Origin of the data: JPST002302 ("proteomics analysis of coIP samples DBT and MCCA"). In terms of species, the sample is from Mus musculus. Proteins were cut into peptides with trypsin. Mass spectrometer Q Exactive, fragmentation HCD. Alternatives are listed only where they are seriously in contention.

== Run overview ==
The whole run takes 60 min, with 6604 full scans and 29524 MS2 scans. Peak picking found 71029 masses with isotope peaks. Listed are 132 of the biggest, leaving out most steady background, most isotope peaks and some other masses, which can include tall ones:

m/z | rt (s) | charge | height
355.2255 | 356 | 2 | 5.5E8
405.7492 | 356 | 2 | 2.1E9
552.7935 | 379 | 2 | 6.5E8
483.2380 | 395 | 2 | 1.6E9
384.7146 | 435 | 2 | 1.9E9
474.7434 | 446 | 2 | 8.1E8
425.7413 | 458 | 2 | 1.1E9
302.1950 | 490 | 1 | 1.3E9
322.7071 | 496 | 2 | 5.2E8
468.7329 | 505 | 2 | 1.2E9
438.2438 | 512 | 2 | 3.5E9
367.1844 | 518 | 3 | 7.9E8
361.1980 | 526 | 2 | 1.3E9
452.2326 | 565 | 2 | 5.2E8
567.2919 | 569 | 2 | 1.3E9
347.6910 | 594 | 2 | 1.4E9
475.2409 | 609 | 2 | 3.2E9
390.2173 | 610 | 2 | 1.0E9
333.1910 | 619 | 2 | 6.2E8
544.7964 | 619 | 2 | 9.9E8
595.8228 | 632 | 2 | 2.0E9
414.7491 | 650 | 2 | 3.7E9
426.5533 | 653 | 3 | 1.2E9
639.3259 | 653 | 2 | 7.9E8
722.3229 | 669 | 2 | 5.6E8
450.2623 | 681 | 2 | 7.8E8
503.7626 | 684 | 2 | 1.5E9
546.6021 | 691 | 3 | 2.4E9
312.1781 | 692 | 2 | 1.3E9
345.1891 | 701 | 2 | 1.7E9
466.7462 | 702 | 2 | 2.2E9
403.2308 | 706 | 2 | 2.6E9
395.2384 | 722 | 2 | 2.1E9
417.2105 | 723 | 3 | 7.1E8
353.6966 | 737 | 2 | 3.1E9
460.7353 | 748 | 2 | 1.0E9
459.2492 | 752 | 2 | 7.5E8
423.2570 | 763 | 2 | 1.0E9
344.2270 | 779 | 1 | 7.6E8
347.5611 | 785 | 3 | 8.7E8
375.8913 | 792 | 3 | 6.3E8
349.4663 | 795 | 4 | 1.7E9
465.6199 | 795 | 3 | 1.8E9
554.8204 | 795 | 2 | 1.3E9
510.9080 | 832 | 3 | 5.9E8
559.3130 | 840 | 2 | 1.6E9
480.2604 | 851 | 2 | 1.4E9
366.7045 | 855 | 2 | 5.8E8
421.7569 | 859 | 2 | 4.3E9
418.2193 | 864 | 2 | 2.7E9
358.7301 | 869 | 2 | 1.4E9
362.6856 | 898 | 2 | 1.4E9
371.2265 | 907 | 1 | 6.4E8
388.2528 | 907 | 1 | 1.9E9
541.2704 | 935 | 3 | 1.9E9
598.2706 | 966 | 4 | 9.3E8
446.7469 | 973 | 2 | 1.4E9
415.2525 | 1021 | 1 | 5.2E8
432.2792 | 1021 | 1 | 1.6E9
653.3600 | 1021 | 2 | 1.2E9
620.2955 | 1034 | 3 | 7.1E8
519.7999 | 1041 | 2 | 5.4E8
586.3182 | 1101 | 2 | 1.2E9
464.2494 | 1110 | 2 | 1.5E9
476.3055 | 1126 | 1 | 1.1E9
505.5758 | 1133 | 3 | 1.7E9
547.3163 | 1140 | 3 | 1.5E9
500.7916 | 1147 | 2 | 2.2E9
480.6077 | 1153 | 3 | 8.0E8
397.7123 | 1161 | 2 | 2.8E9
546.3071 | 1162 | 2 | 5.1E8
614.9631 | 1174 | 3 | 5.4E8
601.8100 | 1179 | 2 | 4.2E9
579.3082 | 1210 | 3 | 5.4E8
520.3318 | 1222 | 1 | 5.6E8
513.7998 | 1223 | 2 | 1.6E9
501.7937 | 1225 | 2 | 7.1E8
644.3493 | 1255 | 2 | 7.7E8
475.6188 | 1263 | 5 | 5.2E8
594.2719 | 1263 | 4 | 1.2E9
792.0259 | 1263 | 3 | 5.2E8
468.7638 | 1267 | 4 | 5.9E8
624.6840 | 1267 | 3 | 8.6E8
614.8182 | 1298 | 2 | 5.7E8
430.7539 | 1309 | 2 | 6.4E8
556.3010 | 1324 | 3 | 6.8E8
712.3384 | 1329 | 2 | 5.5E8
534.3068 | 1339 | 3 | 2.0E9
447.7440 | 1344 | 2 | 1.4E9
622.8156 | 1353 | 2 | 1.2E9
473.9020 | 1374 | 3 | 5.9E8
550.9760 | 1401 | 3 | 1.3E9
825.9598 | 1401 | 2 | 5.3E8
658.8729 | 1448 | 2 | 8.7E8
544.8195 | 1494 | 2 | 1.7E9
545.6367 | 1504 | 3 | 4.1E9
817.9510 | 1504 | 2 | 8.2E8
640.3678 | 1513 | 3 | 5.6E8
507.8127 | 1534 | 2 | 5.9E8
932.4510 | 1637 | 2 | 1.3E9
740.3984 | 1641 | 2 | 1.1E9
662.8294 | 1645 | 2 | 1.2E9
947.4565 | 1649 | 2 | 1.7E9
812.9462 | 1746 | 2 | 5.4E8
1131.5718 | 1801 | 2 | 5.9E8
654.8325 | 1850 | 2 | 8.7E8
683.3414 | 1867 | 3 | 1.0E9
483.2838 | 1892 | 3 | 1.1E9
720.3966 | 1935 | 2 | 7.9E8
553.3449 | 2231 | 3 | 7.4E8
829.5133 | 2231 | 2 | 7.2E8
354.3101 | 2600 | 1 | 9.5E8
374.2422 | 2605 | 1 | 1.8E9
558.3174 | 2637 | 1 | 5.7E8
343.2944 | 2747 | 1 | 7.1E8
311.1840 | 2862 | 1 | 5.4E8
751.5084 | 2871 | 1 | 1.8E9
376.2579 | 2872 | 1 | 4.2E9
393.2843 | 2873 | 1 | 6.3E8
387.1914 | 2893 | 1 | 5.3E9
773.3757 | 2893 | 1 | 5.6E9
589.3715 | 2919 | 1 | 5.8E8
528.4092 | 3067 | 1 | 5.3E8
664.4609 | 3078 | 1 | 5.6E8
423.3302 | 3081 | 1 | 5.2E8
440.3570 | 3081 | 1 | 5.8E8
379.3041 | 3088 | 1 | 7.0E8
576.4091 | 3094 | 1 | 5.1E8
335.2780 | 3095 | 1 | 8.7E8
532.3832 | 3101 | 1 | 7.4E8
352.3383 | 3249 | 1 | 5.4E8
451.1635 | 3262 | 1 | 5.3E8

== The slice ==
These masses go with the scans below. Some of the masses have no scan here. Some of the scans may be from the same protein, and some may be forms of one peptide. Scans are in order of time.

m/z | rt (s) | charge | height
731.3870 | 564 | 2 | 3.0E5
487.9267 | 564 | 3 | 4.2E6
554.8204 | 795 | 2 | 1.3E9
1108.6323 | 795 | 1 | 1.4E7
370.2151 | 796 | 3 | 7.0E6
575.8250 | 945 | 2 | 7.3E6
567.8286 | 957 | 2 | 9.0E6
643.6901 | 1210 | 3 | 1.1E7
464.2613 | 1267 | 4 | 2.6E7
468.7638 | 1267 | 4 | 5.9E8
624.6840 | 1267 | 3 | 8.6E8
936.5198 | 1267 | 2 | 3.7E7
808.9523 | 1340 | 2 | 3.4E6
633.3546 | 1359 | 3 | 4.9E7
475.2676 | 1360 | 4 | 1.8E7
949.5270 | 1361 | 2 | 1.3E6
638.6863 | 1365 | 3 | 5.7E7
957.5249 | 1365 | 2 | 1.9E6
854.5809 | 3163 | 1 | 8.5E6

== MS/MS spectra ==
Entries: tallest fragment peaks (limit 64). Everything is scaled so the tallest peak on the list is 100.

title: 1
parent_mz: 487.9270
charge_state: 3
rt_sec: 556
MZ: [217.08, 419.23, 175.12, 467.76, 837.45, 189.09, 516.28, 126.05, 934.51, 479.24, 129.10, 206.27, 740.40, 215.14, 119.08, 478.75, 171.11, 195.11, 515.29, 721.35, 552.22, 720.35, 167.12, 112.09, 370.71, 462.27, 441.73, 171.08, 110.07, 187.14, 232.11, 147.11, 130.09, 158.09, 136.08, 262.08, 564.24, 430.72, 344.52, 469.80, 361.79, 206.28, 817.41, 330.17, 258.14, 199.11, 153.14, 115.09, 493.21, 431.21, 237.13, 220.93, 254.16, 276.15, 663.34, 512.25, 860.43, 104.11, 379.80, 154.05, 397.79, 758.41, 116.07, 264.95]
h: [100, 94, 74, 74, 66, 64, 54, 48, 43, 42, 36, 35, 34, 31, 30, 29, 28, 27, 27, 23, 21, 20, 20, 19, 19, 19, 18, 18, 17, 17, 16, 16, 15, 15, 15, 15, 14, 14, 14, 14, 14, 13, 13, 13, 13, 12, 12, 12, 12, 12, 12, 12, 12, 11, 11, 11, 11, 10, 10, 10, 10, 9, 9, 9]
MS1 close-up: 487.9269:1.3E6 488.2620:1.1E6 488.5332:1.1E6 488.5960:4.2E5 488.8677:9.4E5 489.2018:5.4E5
Proposed peptides:
#1 SEITPPPPQPKDR [99%]
Peak assignments: b2 = 217.08, y7 2+ = 419.23, y1 = 175.12, y8 2+ = 467.76, y7 = 837.45, a2 = 189.09, y9 2+ = 516.28, y8 = 934.51, y6 = 740.40, int. IT = 215.14, int. TP-CO = 171.11, int. PP = 195.11, y4 = 515.29, int. PP-CO = 167.12, immonium R-NH3 = 112.09, y6 2+ = 370.71, int. IT-CO = 187.14, y1-NH3 = 158.09, b3 = 330.17, int. TP = 199.11, b4 = 431.21, int. PPQPKD = 663.34

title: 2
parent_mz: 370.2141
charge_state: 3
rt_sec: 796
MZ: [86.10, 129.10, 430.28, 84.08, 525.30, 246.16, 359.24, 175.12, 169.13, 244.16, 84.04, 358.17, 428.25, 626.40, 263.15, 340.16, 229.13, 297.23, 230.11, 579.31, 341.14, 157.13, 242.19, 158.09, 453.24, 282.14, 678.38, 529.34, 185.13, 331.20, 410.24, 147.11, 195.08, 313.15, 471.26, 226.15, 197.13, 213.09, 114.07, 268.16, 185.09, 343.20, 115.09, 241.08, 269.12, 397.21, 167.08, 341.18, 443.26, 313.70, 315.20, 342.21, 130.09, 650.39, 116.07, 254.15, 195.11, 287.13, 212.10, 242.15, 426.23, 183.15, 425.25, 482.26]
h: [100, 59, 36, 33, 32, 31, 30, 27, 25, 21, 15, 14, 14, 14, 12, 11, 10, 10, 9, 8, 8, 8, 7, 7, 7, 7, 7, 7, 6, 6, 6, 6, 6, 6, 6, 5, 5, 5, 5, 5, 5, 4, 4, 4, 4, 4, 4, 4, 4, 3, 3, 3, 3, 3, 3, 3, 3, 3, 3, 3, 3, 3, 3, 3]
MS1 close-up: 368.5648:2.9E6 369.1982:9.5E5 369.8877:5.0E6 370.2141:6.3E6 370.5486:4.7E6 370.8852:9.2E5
Proposed peptides:
#1 QTGAILPPSPK [90%]
Peak assignments: immonium L/I = 86.10, y1-H2O = 129.10, immonium K-NH3 = 84.08, y5 = 525.30, y2 = 244.16, immonium Q-NH3 = 84.04, b4 = 358.17, y4 = 428.25, y5 2+ = 263.15, b4-H2O = 340.16, b2 = 230.11, b4-NH3 = 341.14, b5-H2O = 453.24, int. PPS = 282.14, y3 = 331.20, y4-H2O = 410.24, y1 = 147.11, b5 = 471.26, y2-H2O = 226.15, b2-NH3 = 213.09, int. TGAI = 343.20, b3-H2O = 269.12, a5 = 443.26, y1-NH3 = 130.09, y5-H2O 2+ = 254.15, b3 = 287.13, b2-H2O = 212.10, int. GAI = 242.15

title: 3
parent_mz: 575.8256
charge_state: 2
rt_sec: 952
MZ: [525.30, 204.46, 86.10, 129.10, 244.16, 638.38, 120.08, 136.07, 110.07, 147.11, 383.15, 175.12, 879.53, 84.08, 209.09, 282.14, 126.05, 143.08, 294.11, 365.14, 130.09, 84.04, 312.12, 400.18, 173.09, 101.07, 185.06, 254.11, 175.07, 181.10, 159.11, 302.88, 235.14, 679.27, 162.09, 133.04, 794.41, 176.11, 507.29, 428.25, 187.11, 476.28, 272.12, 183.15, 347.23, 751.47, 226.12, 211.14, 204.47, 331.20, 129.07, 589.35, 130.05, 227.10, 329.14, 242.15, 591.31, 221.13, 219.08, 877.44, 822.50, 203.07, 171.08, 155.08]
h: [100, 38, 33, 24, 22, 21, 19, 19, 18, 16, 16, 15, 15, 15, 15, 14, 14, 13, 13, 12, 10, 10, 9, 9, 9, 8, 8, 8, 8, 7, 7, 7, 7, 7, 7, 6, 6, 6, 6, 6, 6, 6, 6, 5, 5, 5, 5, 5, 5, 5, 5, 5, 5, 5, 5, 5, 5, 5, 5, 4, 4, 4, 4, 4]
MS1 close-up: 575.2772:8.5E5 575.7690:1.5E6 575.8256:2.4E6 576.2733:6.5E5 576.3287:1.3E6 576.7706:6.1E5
Compared with scan 2, this peptide measures about 42.02 Da heavier. Shared peaks include that scan's y1, y2, y3, y4 and y5. Moved by the same mass: scan 2's b2 to 272.12, b3 to 329.14, b4 to 400.18.
Proposed peptides:
#1 [+42.0106]-QTGAILPPSPK [90%]
Peak assignments: y5 = 525.30, immonium L/I = 86.10, y1-H2O = 129.10, y2 = 244.16, y6 = 638.38, y1 = 147.11, b4-NH3 = 383.15, y9 = 879.53, immonium K-NH3 = 84.08, int. PPS = 282.14, a1 = 143.08, y1-NH3 = 130.09, immonium Q-NH3 = 84.04, b3-NH3 = 312.12, b4 = 400.18, immonium Q = 101.07, b2-H2O = 254.11, y5-H2O = 507.29, y4 = 428.25, b2 = 272.12, int. LP-CO = 183.15, y7 = 751.47, int. LP = 211.14, y3 = 331.20, int. GA = 129.07, b3 = 329.14, int. GAI = 242.15, y8 = 822.50, b1 = 171.08

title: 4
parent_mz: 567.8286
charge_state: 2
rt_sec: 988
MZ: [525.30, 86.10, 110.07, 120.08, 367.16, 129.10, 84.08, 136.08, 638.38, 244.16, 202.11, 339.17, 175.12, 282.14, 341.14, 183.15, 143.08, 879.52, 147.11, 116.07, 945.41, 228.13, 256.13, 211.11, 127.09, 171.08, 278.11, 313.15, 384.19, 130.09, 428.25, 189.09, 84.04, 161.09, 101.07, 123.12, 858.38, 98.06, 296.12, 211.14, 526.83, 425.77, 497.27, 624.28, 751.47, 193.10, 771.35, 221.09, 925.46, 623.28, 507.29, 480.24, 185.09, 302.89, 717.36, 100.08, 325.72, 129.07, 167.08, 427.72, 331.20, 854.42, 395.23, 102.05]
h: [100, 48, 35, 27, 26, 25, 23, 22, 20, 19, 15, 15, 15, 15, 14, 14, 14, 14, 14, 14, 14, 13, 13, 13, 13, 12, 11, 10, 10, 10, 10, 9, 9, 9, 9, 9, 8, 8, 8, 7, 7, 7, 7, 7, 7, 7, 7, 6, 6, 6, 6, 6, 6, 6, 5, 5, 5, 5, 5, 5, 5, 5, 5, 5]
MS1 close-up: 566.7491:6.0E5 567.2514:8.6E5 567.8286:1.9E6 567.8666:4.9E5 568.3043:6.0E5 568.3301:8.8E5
Relative to scan 2, this peptide measures about 26.02 Da heavier. Recurring here: that scan's y1, y2, y3, y4 and y5. Moved by the same mass: that scan's b2 to 256.13, b3 to 313.15, b4 to 384.19, b5 to 497.27.
Proposed peptides:
#1 [+26.0157]-QTGAILPPSPK [80%]
Peak assignments: y5 = 525.30, immonium L/I = 86.10, b4-NH3 = 367.16, y1-H2O = 129.10, immonium K-NH3 = 84.08, y6 = 638.38, y2 = 244.16, int. PPS = 282.14, int. LP-CO = 183.15, y9 = 879.52, y1 = 147.11, a2 = 228.13, b2 = 256.13, a1 = 127.09, b3 = 313.15, b4 = 384.19, y1-NH3 = 130.09, y4 = 428.25, immonium Q-NH3 = 84.04, immonium Q = 101.07, b3-NH3 = 296.12, int. LP = 211.14, b5 = 497.27, y7 = 751.47, y5-H2O = 507.29, b5-NH3 = 480.24, int. PS = 185.09, int. GA = 129.07, int. PS-H2O = 167.08, y3 = 331.20, int. LPPS = 395.23

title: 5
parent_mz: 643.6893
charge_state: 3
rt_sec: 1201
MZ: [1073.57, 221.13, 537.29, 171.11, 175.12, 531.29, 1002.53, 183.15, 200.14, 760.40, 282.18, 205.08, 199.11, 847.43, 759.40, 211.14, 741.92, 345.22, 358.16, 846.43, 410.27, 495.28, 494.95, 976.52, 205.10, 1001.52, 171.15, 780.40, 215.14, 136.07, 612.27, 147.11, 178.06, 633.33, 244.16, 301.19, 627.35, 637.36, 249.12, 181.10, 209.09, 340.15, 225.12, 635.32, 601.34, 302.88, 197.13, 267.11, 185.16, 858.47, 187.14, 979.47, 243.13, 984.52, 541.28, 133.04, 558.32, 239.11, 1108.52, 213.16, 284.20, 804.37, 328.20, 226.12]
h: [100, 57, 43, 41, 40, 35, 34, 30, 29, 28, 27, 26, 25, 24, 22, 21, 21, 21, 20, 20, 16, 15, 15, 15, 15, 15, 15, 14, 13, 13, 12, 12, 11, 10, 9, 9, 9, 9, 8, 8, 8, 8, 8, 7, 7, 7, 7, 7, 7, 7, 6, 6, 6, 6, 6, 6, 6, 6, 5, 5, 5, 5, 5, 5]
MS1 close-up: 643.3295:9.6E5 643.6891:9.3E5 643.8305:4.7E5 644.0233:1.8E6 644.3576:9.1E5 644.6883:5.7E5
Proposed peptides:
#1 TFPTPIAKPPVFTGK[+57.0215]DR [70%]
Peak assignments: y9 = 1073.57, a2 = 221.13, y9 2+ = 537.29, y1 = 175.12, int. PIA = 282.18, y13 2+ = 741.92, int. PIAK = 410.27, y8 = 976.52, y6 = 780.40, y5 = 633.33, b2 = 249.12, y10 2+ = 601.34

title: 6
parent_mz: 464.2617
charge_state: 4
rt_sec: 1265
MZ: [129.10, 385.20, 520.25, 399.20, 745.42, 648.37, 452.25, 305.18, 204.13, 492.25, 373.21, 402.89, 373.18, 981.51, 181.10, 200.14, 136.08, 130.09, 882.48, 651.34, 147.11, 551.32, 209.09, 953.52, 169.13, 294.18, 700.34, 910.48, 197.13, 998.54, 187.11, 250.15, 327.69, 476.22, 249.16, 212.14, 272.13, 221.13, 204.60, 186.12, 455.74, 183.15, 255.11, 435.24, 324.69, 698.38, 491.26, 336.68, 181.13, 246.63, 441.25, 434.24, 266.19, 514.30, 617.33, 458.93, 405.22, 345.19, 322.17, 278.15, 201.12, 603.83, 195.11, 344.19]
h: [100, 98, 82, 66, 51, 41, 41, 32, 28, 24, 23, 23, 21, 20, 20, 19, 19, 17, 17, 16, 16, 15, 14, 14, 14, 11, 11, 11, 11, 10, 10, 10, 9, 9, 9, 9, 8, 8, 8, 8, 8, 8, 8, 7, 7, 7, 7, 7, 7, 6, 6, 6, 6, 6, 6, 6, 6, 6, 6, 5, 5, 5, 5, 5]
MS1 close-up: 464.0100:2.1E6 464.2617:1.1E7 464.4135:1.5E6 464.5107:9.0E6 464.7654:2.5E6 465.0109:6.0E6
Proposed peptides:
#1 DRTFPT[-18.0106]PIAKPPVFTGK [85%]
Peak assignments: y1-H2O = 129.10, b4 = 520.25, b7 2+ = 399.20, y7 = 745.42, y6 = 648.37, y4 = 452.25, y3 = 305.18, y2 = 204.13, a4 = 492.25, y7 2+ = 373.21, b11 3+ = 402.89, b3 = 373.18, b9 = 981.51, int. PT[-18.0106] = 181.10, int. AK = 200.14, y1-NH3 = 130.09, a8 = 882.48, y1 = 147.11, y5 = 551.32, a9 = 953.52, int. PV-CO = 169.13, int. T[-18.0106]PI = 294.18, b6 = 700.34, b8 = 910.48, int. PV = 197.13, y2-NH3 = 187.11, b2 = 272.13, y2-H2O = 186.12, b8 2+ = 455.74, b2-NH3 = 255.11, b12 3+ = 435.24, y6 2+ = 324.69, b9 2+ = 491.26, int. PPVF = 441.25, y4-H2O = 434.24, int. RTF = 405.22, a3 = 345.19, int. PT[-18.0106]P = 278.15, b11 2+ = 603.83, int. PP = 195.11, int. PVF = 344.19

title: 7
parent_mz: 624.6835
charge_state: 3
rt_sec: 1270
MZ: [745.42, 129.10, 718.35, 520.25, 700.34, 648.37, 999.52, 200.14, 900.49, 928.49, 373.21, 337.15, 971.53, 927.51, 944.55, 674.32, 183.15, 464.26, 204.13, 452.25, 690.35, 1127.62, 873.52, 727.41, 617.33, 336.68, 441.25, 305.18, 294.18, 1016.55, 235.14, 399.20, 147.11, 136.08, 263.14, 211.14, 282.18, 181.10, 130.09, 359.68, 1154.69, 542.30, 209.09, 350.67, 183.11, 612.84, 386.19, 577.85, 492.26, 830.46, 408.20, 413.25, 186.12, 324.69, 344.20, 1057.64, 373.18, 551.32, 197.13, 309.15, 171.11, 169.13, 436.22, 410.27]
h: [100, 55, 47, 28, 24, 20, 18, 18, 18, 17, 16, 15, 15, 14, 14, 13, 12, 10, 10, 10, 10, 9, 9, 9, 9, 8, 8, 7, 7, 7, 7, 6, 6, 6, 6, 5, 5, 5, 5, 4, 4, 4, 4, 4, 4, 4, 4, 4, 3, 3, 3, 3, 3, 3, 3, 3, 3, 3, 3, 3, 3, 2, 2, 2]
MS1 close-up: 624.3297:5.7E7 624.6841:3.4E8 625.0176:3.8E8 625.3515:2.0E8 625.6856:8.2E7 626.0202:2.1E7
Against scan 6, the neutral mass is about 18.01 Da heavier. Recurring here: that scan's y2, y3, y4, y5, y6, y6 2+, y7 and y7 2+. Shifted by that mass, divided by the ion's charge: scan 6's b6 to 718.35, b7 2+ to 408.20, b8 to 928.49, b9 to 999.52, b11 2+ to 612.84.
Proposed peptides:
#1 DRTFPTPIAKPPVFTGK [99%]
Peak assignments: y7 = 745.42, y1-H2O = 129.10, b6 = 718.35, b4 = 520.25, b6-H2O = 700.34, y6 = 648.37, b9 = 999.52, int. AK = 200.14, a8 = 900.49, b8 = 928.49, y7 2+ = 373.21, a9 = 971.53, y9 = 944.55, int. PI-CO = 183.15, y2 = 204.13, y4 = 452.25, a6 = 690.35, b10 = 1127.62, y8 = 873.52, y7-H2O = 727.41, int. PPVF = 441.25, y3 = 305.18, int. PPV = 294.18, b7-H2O 2+ = 399.20, y1 = 147.11, int. PI = 211.14, int. PIA = 282.18, y1-NH3 = 130.09, b6 2+ = 359.68, y11 = 1154.69, int. PPVFT = 542.30, b6-H2O 2+ = 350.67, b11 2+ = 612.84, y11 2+ = 577.85, a4 = 492.26, b7 2+ = 408.20, y2-H2O = 186.12, y6 2+ = 324.69, int. PVF = 344.20, y10 = 1057.64, b3 = 373.18, y5 = 551.32, int. PV = 197.13, b5 2+ = 309.15, int. PV-CO = 169.13, int. PIAK = 410.27

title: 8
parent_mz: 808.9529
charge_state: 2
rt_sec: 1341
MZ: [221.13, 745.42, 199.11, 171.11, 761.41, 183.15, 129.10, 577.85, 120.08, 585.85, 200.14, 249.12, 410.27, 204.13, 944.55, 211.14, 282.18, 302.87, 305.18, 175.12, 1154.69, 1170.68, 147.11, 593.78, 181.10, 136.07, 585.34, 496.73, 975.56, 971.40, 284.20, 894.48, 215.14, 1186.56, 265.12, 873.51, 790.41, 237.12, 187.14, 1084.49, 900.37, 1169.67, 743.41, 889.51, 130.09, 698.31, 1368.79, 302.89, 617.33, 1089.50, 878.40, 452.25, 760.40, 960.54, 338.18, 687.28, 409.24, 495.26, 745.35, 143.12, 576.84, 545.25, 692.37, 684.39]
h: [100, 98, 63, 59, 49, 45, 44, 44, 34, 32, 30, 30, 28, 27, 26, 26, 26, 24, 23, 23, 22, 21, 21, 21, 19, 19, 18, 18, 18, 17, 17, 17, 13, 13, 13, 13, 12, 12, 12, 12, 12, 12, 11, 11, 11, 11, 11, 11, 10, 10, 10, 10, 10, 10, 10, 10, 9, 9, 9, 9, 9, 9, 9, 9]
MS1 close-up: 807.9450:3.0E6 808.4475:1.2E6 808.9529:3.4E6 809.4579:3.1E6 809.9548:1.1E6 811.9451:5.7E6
Proposed peptides:
#1 TFP[+15.9949]TPIAKPPVFTGK [20%]
#2 TFPTPIAKP[+15.9949]PVFTGK [15%]
#3 TFPTPIAKPP[+15.9949]VFTGK [15%]
#4 TFPTP[+15.9949]IAKPPVFTGK [15%]
The doubt is over which residue is modified.
Peak assignments, taking the likeliest candidate: a2 = 221.13, y7 = 745.42, y1-H2O = 129.10, y11 2+ = 577.85, immonium F = 120.08, b2 = 249.12, int. PIAK = 410.27, y2 = 204.13, y9 = 944.55, int. PIA = 282.18, y3 = 305.18, y11 = 1154.69, y1 = 147.11, y8 = 873.51, y1-NH3 = 130.09, y13 = 1368.79, y4 = 452.25

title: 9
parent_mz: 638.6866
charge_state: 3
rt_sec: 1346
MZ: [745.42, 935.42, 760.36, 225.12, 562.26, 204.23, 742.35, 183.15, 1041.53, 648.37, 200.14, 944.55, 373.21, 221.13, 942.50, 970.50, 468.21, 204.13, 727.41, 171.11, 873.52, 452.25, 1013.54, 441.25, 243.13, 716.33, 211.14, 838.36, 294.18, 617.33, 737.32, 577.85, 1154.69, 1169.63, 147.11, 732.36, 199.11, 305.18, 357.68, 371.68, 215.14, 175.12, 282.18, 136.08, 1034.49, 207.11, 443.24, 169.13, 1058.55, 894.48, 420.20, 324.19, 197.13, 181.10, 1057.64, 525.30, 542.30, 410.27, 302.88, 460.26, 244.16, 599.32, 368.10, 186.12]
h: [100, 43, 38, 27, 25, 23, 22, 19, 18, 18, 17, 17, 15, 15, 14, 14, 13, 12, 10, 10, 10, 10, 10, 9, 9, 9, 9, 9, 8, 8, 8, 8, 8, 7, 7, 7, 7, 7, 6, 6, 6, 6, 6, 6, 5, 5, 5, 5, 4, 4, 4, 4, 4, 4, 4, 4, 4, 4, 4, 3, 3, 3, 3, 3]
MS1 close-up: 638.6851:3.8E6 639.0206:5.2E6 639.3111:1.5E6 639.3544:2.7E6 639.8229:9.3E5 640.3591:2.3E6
Compared with scan 7, the neutral mass is about 42.01 Da heavier. The peaks in common include scan 7's y6, y7, y7 2+, y8, y9, y10, y11 and y11 2+. Shifted by that mass: that scan's b4 to 562.26, b6 to 760.36, b8 to 970.50, b9 to 1041.53, b10 to 1169.63.
Proposed peptides:
#1 [+42.0106]-DRTFPTPIAKPPVFTGK [50%]
Peak assignments: y7 = 745.42, b6 = 760.36, b4 = 562.26, b6-H2O = 742.35, int. PI-CO = 183.15, b9 = 1041.53, y6 = 648.37, int. AK = 200.14, y9 = 944.55, y7 2+ = 373.21, a8 = 942.50, b8 = 970.50, y2 = 204.13, y7-H2O = 727.41, int. PT-CO = 171.11, y8 = 873.52, y4 = 452.25, a9 = 1013.54, int. PPVF = 441.25, int. PI = 211.14, int. PPV = 294.18, y11 2+ = 577.85, y11 = 1154.69, b10 = 1169.63, y1 = 147.11, a6 = 732.36, int. PT = 199.11, y3 = 305.18, b6-H2O 2+ = 371.68, int. PIA = 282.18, int. PV-CO = 169.13, b7-H2O 2+ = 420.20, int. PV = 197.13, int. PT-H2O = 181.10, y10 = 1057.64, int. PPVFT = 542.30, int. PIAK = 410.27, int. PPVFTG = 599.32, y2-H2O = 186.12

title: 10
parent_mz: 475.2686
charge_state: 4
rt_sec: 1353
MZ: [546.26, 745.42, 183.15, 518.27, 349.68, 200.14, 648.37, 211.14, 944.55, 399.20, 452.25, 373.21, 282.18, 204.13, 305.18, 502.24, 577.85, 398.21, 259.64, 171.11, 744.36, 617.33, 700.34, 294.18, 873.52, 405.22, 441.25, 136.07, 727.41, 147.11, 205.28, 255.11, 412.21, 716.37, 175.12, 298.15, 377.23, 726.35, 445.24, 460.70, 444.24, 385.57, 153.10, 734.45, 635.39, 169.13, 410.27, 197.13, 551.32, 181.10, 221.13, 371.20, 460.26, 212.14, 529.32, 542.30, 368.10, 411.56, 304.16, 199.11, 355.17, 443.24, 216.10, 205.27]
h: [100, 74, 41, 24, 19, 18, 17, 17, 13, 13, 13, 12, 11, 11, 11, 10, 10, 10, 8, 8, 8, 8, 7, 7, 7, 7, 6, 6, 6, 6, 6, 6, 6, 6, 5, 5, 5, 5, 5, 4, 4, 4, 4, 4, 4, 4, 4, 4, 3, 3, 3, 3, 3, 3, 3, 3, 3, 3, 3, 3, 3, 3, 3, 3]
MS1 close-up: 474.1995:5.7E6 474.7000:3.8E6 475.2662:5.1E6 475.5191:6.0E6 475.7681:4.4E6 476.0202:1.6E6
Compared with scan 7, the neutral mass is about 26.02 Da heavier. The peaks in common include scan 7's y4, y5, y6, y7, y7 2+, y8, y9 and y11 2+. Shifted by that mass: that scan's b3 to 399.20, b4 to 546.26, b6 to 744.36.
Proposed peptides:
#1 [+26.0157]-DRTFPTPIAKPPVFTGK [85%]
Peak assignments: b4 = 546.26, y7 = 745.42, int. PI-CO = 183.15, a4 = 518.27, int. AK = 200.14, y6 = 648.37, int. PI = 211.14, y9 = 944.55, b3 = 399.20, y4 = 452.25, y7 2+ = 373.21, int. PIA = 282.18, y2 = 204.13, y3 = 305.18, y11 2+ = 577.85, int. PT-CO = 171.11, b6 = 744.36, b11-NH3 2+ = 617.33, int. PPV = 294.18, y8 = 873.52, int. RTF = 405.22, int. PPVF = 441.25, y7-H2O = 727.41, y1 = 147.11, b7-H2O 2+ = 412.21, a6 = 716.37, b2 = 298.15, b6-H2O = 726.35, int. PVFT = 445.24, y11 3+ = 385.57, int. PV-CO = 169.13, int. PIAK = 410.27, int. PV = 197.13, y5 = 551.32, int. PT-H2O = 181.10, a3 = 371.20, y10 2+ = 529.32, int. PPVFT = 542.30, int. PT = 199.11

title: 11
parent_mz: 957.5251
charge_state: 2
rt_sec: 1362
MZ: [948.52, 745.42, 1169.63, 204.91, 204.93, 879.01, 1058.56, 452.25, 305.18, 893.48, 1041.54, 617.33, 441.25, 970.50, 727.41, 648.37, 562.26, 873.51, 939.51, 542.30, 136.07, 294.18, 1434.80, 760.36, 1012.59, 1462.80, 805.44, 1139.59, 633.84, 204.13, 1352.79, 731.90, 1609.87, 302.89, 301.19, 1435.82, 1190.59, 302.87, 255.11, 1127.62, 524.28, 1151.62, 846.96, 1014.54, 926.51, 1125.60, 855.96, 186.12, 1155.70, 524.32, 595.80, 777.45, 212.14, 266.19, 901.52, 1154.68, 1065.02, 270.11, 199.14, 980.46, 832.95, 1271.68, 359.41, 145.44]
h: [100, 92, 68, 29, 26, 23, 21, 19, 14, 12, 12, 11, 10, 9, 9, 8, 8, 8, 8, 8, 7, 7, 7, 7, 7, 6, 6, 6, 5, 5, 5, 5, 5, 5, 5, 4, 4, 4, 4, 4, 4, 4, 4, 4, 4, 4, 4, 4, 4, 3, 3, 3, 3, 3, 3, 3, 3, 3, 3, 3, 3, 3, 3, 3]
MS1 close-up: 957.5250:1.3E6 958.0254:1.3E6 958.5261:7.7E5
Proposed peptides: none found

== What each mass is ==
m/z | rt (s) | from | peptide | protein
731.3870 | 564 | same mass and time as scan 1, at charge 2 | SEITPPPPQPKDR | Dbt
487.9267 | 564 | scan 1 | SEITPPPPQPKDR | Dbt
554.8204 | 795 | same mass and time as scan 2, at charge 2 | QTGAILPPSPK | Dbt
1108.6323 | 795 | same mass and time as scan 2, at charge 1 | QTGAILPPSPK | Dbt
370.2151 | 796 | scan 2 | QTGAILPPSPK | Dbt
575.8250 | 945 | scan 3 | [+42.0106]-QTGAILPPSPK | Dbt
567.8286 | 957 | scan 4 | [+26.0157]-QTGAILPPSPK (uncertain) | Dbt, if the peptide is right
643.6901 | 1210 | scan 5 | TFPTPIAKPPVFTGK[+57.0215]DR (uncertain) | Dbt, if the peptide is right
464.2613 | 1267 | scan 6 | DRTFPT[-18.0106]PIAKPPVFTGK | Dbt
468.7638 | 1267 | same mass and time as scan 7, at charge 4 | DRTFPTPIAKPPVFTGK | Dbt
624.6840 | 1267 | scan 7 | DRTFPTPIAKPPVFTGK | Dbt
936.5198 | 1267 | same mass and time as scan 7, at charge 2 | DRTFPTPIAKPPVFTGK | Dbt
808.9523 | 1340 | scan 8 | TFP[+15.9949]TPIAKPPVFTGK (only a guess) | Dbt, if the peptide is right
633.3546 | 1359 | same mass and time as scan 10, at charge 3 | [+26.0157]-DRTFPTPIAKPPVFTGK | Dbt
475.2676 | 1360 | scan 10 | [+26.0157]-DRTFPTPIAKPPVFTGK | Dbt
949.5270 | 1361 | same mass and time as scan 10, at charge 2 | [+26.0157]-DRTFPTPIAKPPVFTGK | Dbt
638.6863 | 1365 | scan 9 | [+42.0106]-DRTFPTPIAKPPVFTGK (uncertain) | Dbt, if the peptide is right
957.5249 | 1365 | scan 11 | no label | -
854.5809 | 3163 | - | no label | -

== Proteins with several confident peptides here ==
- Scans 1, 2, 3, 6, 7 and 10: 3 peptides of Lipoamide acyltransferase component of branched-chain alpha-keto acid dehydrogenase complex, mitochondrial (Dbt, P53395). These scans cover residues 212-250 of its 482 residues. Scans 4, 5, 8 and 9 may belong here too.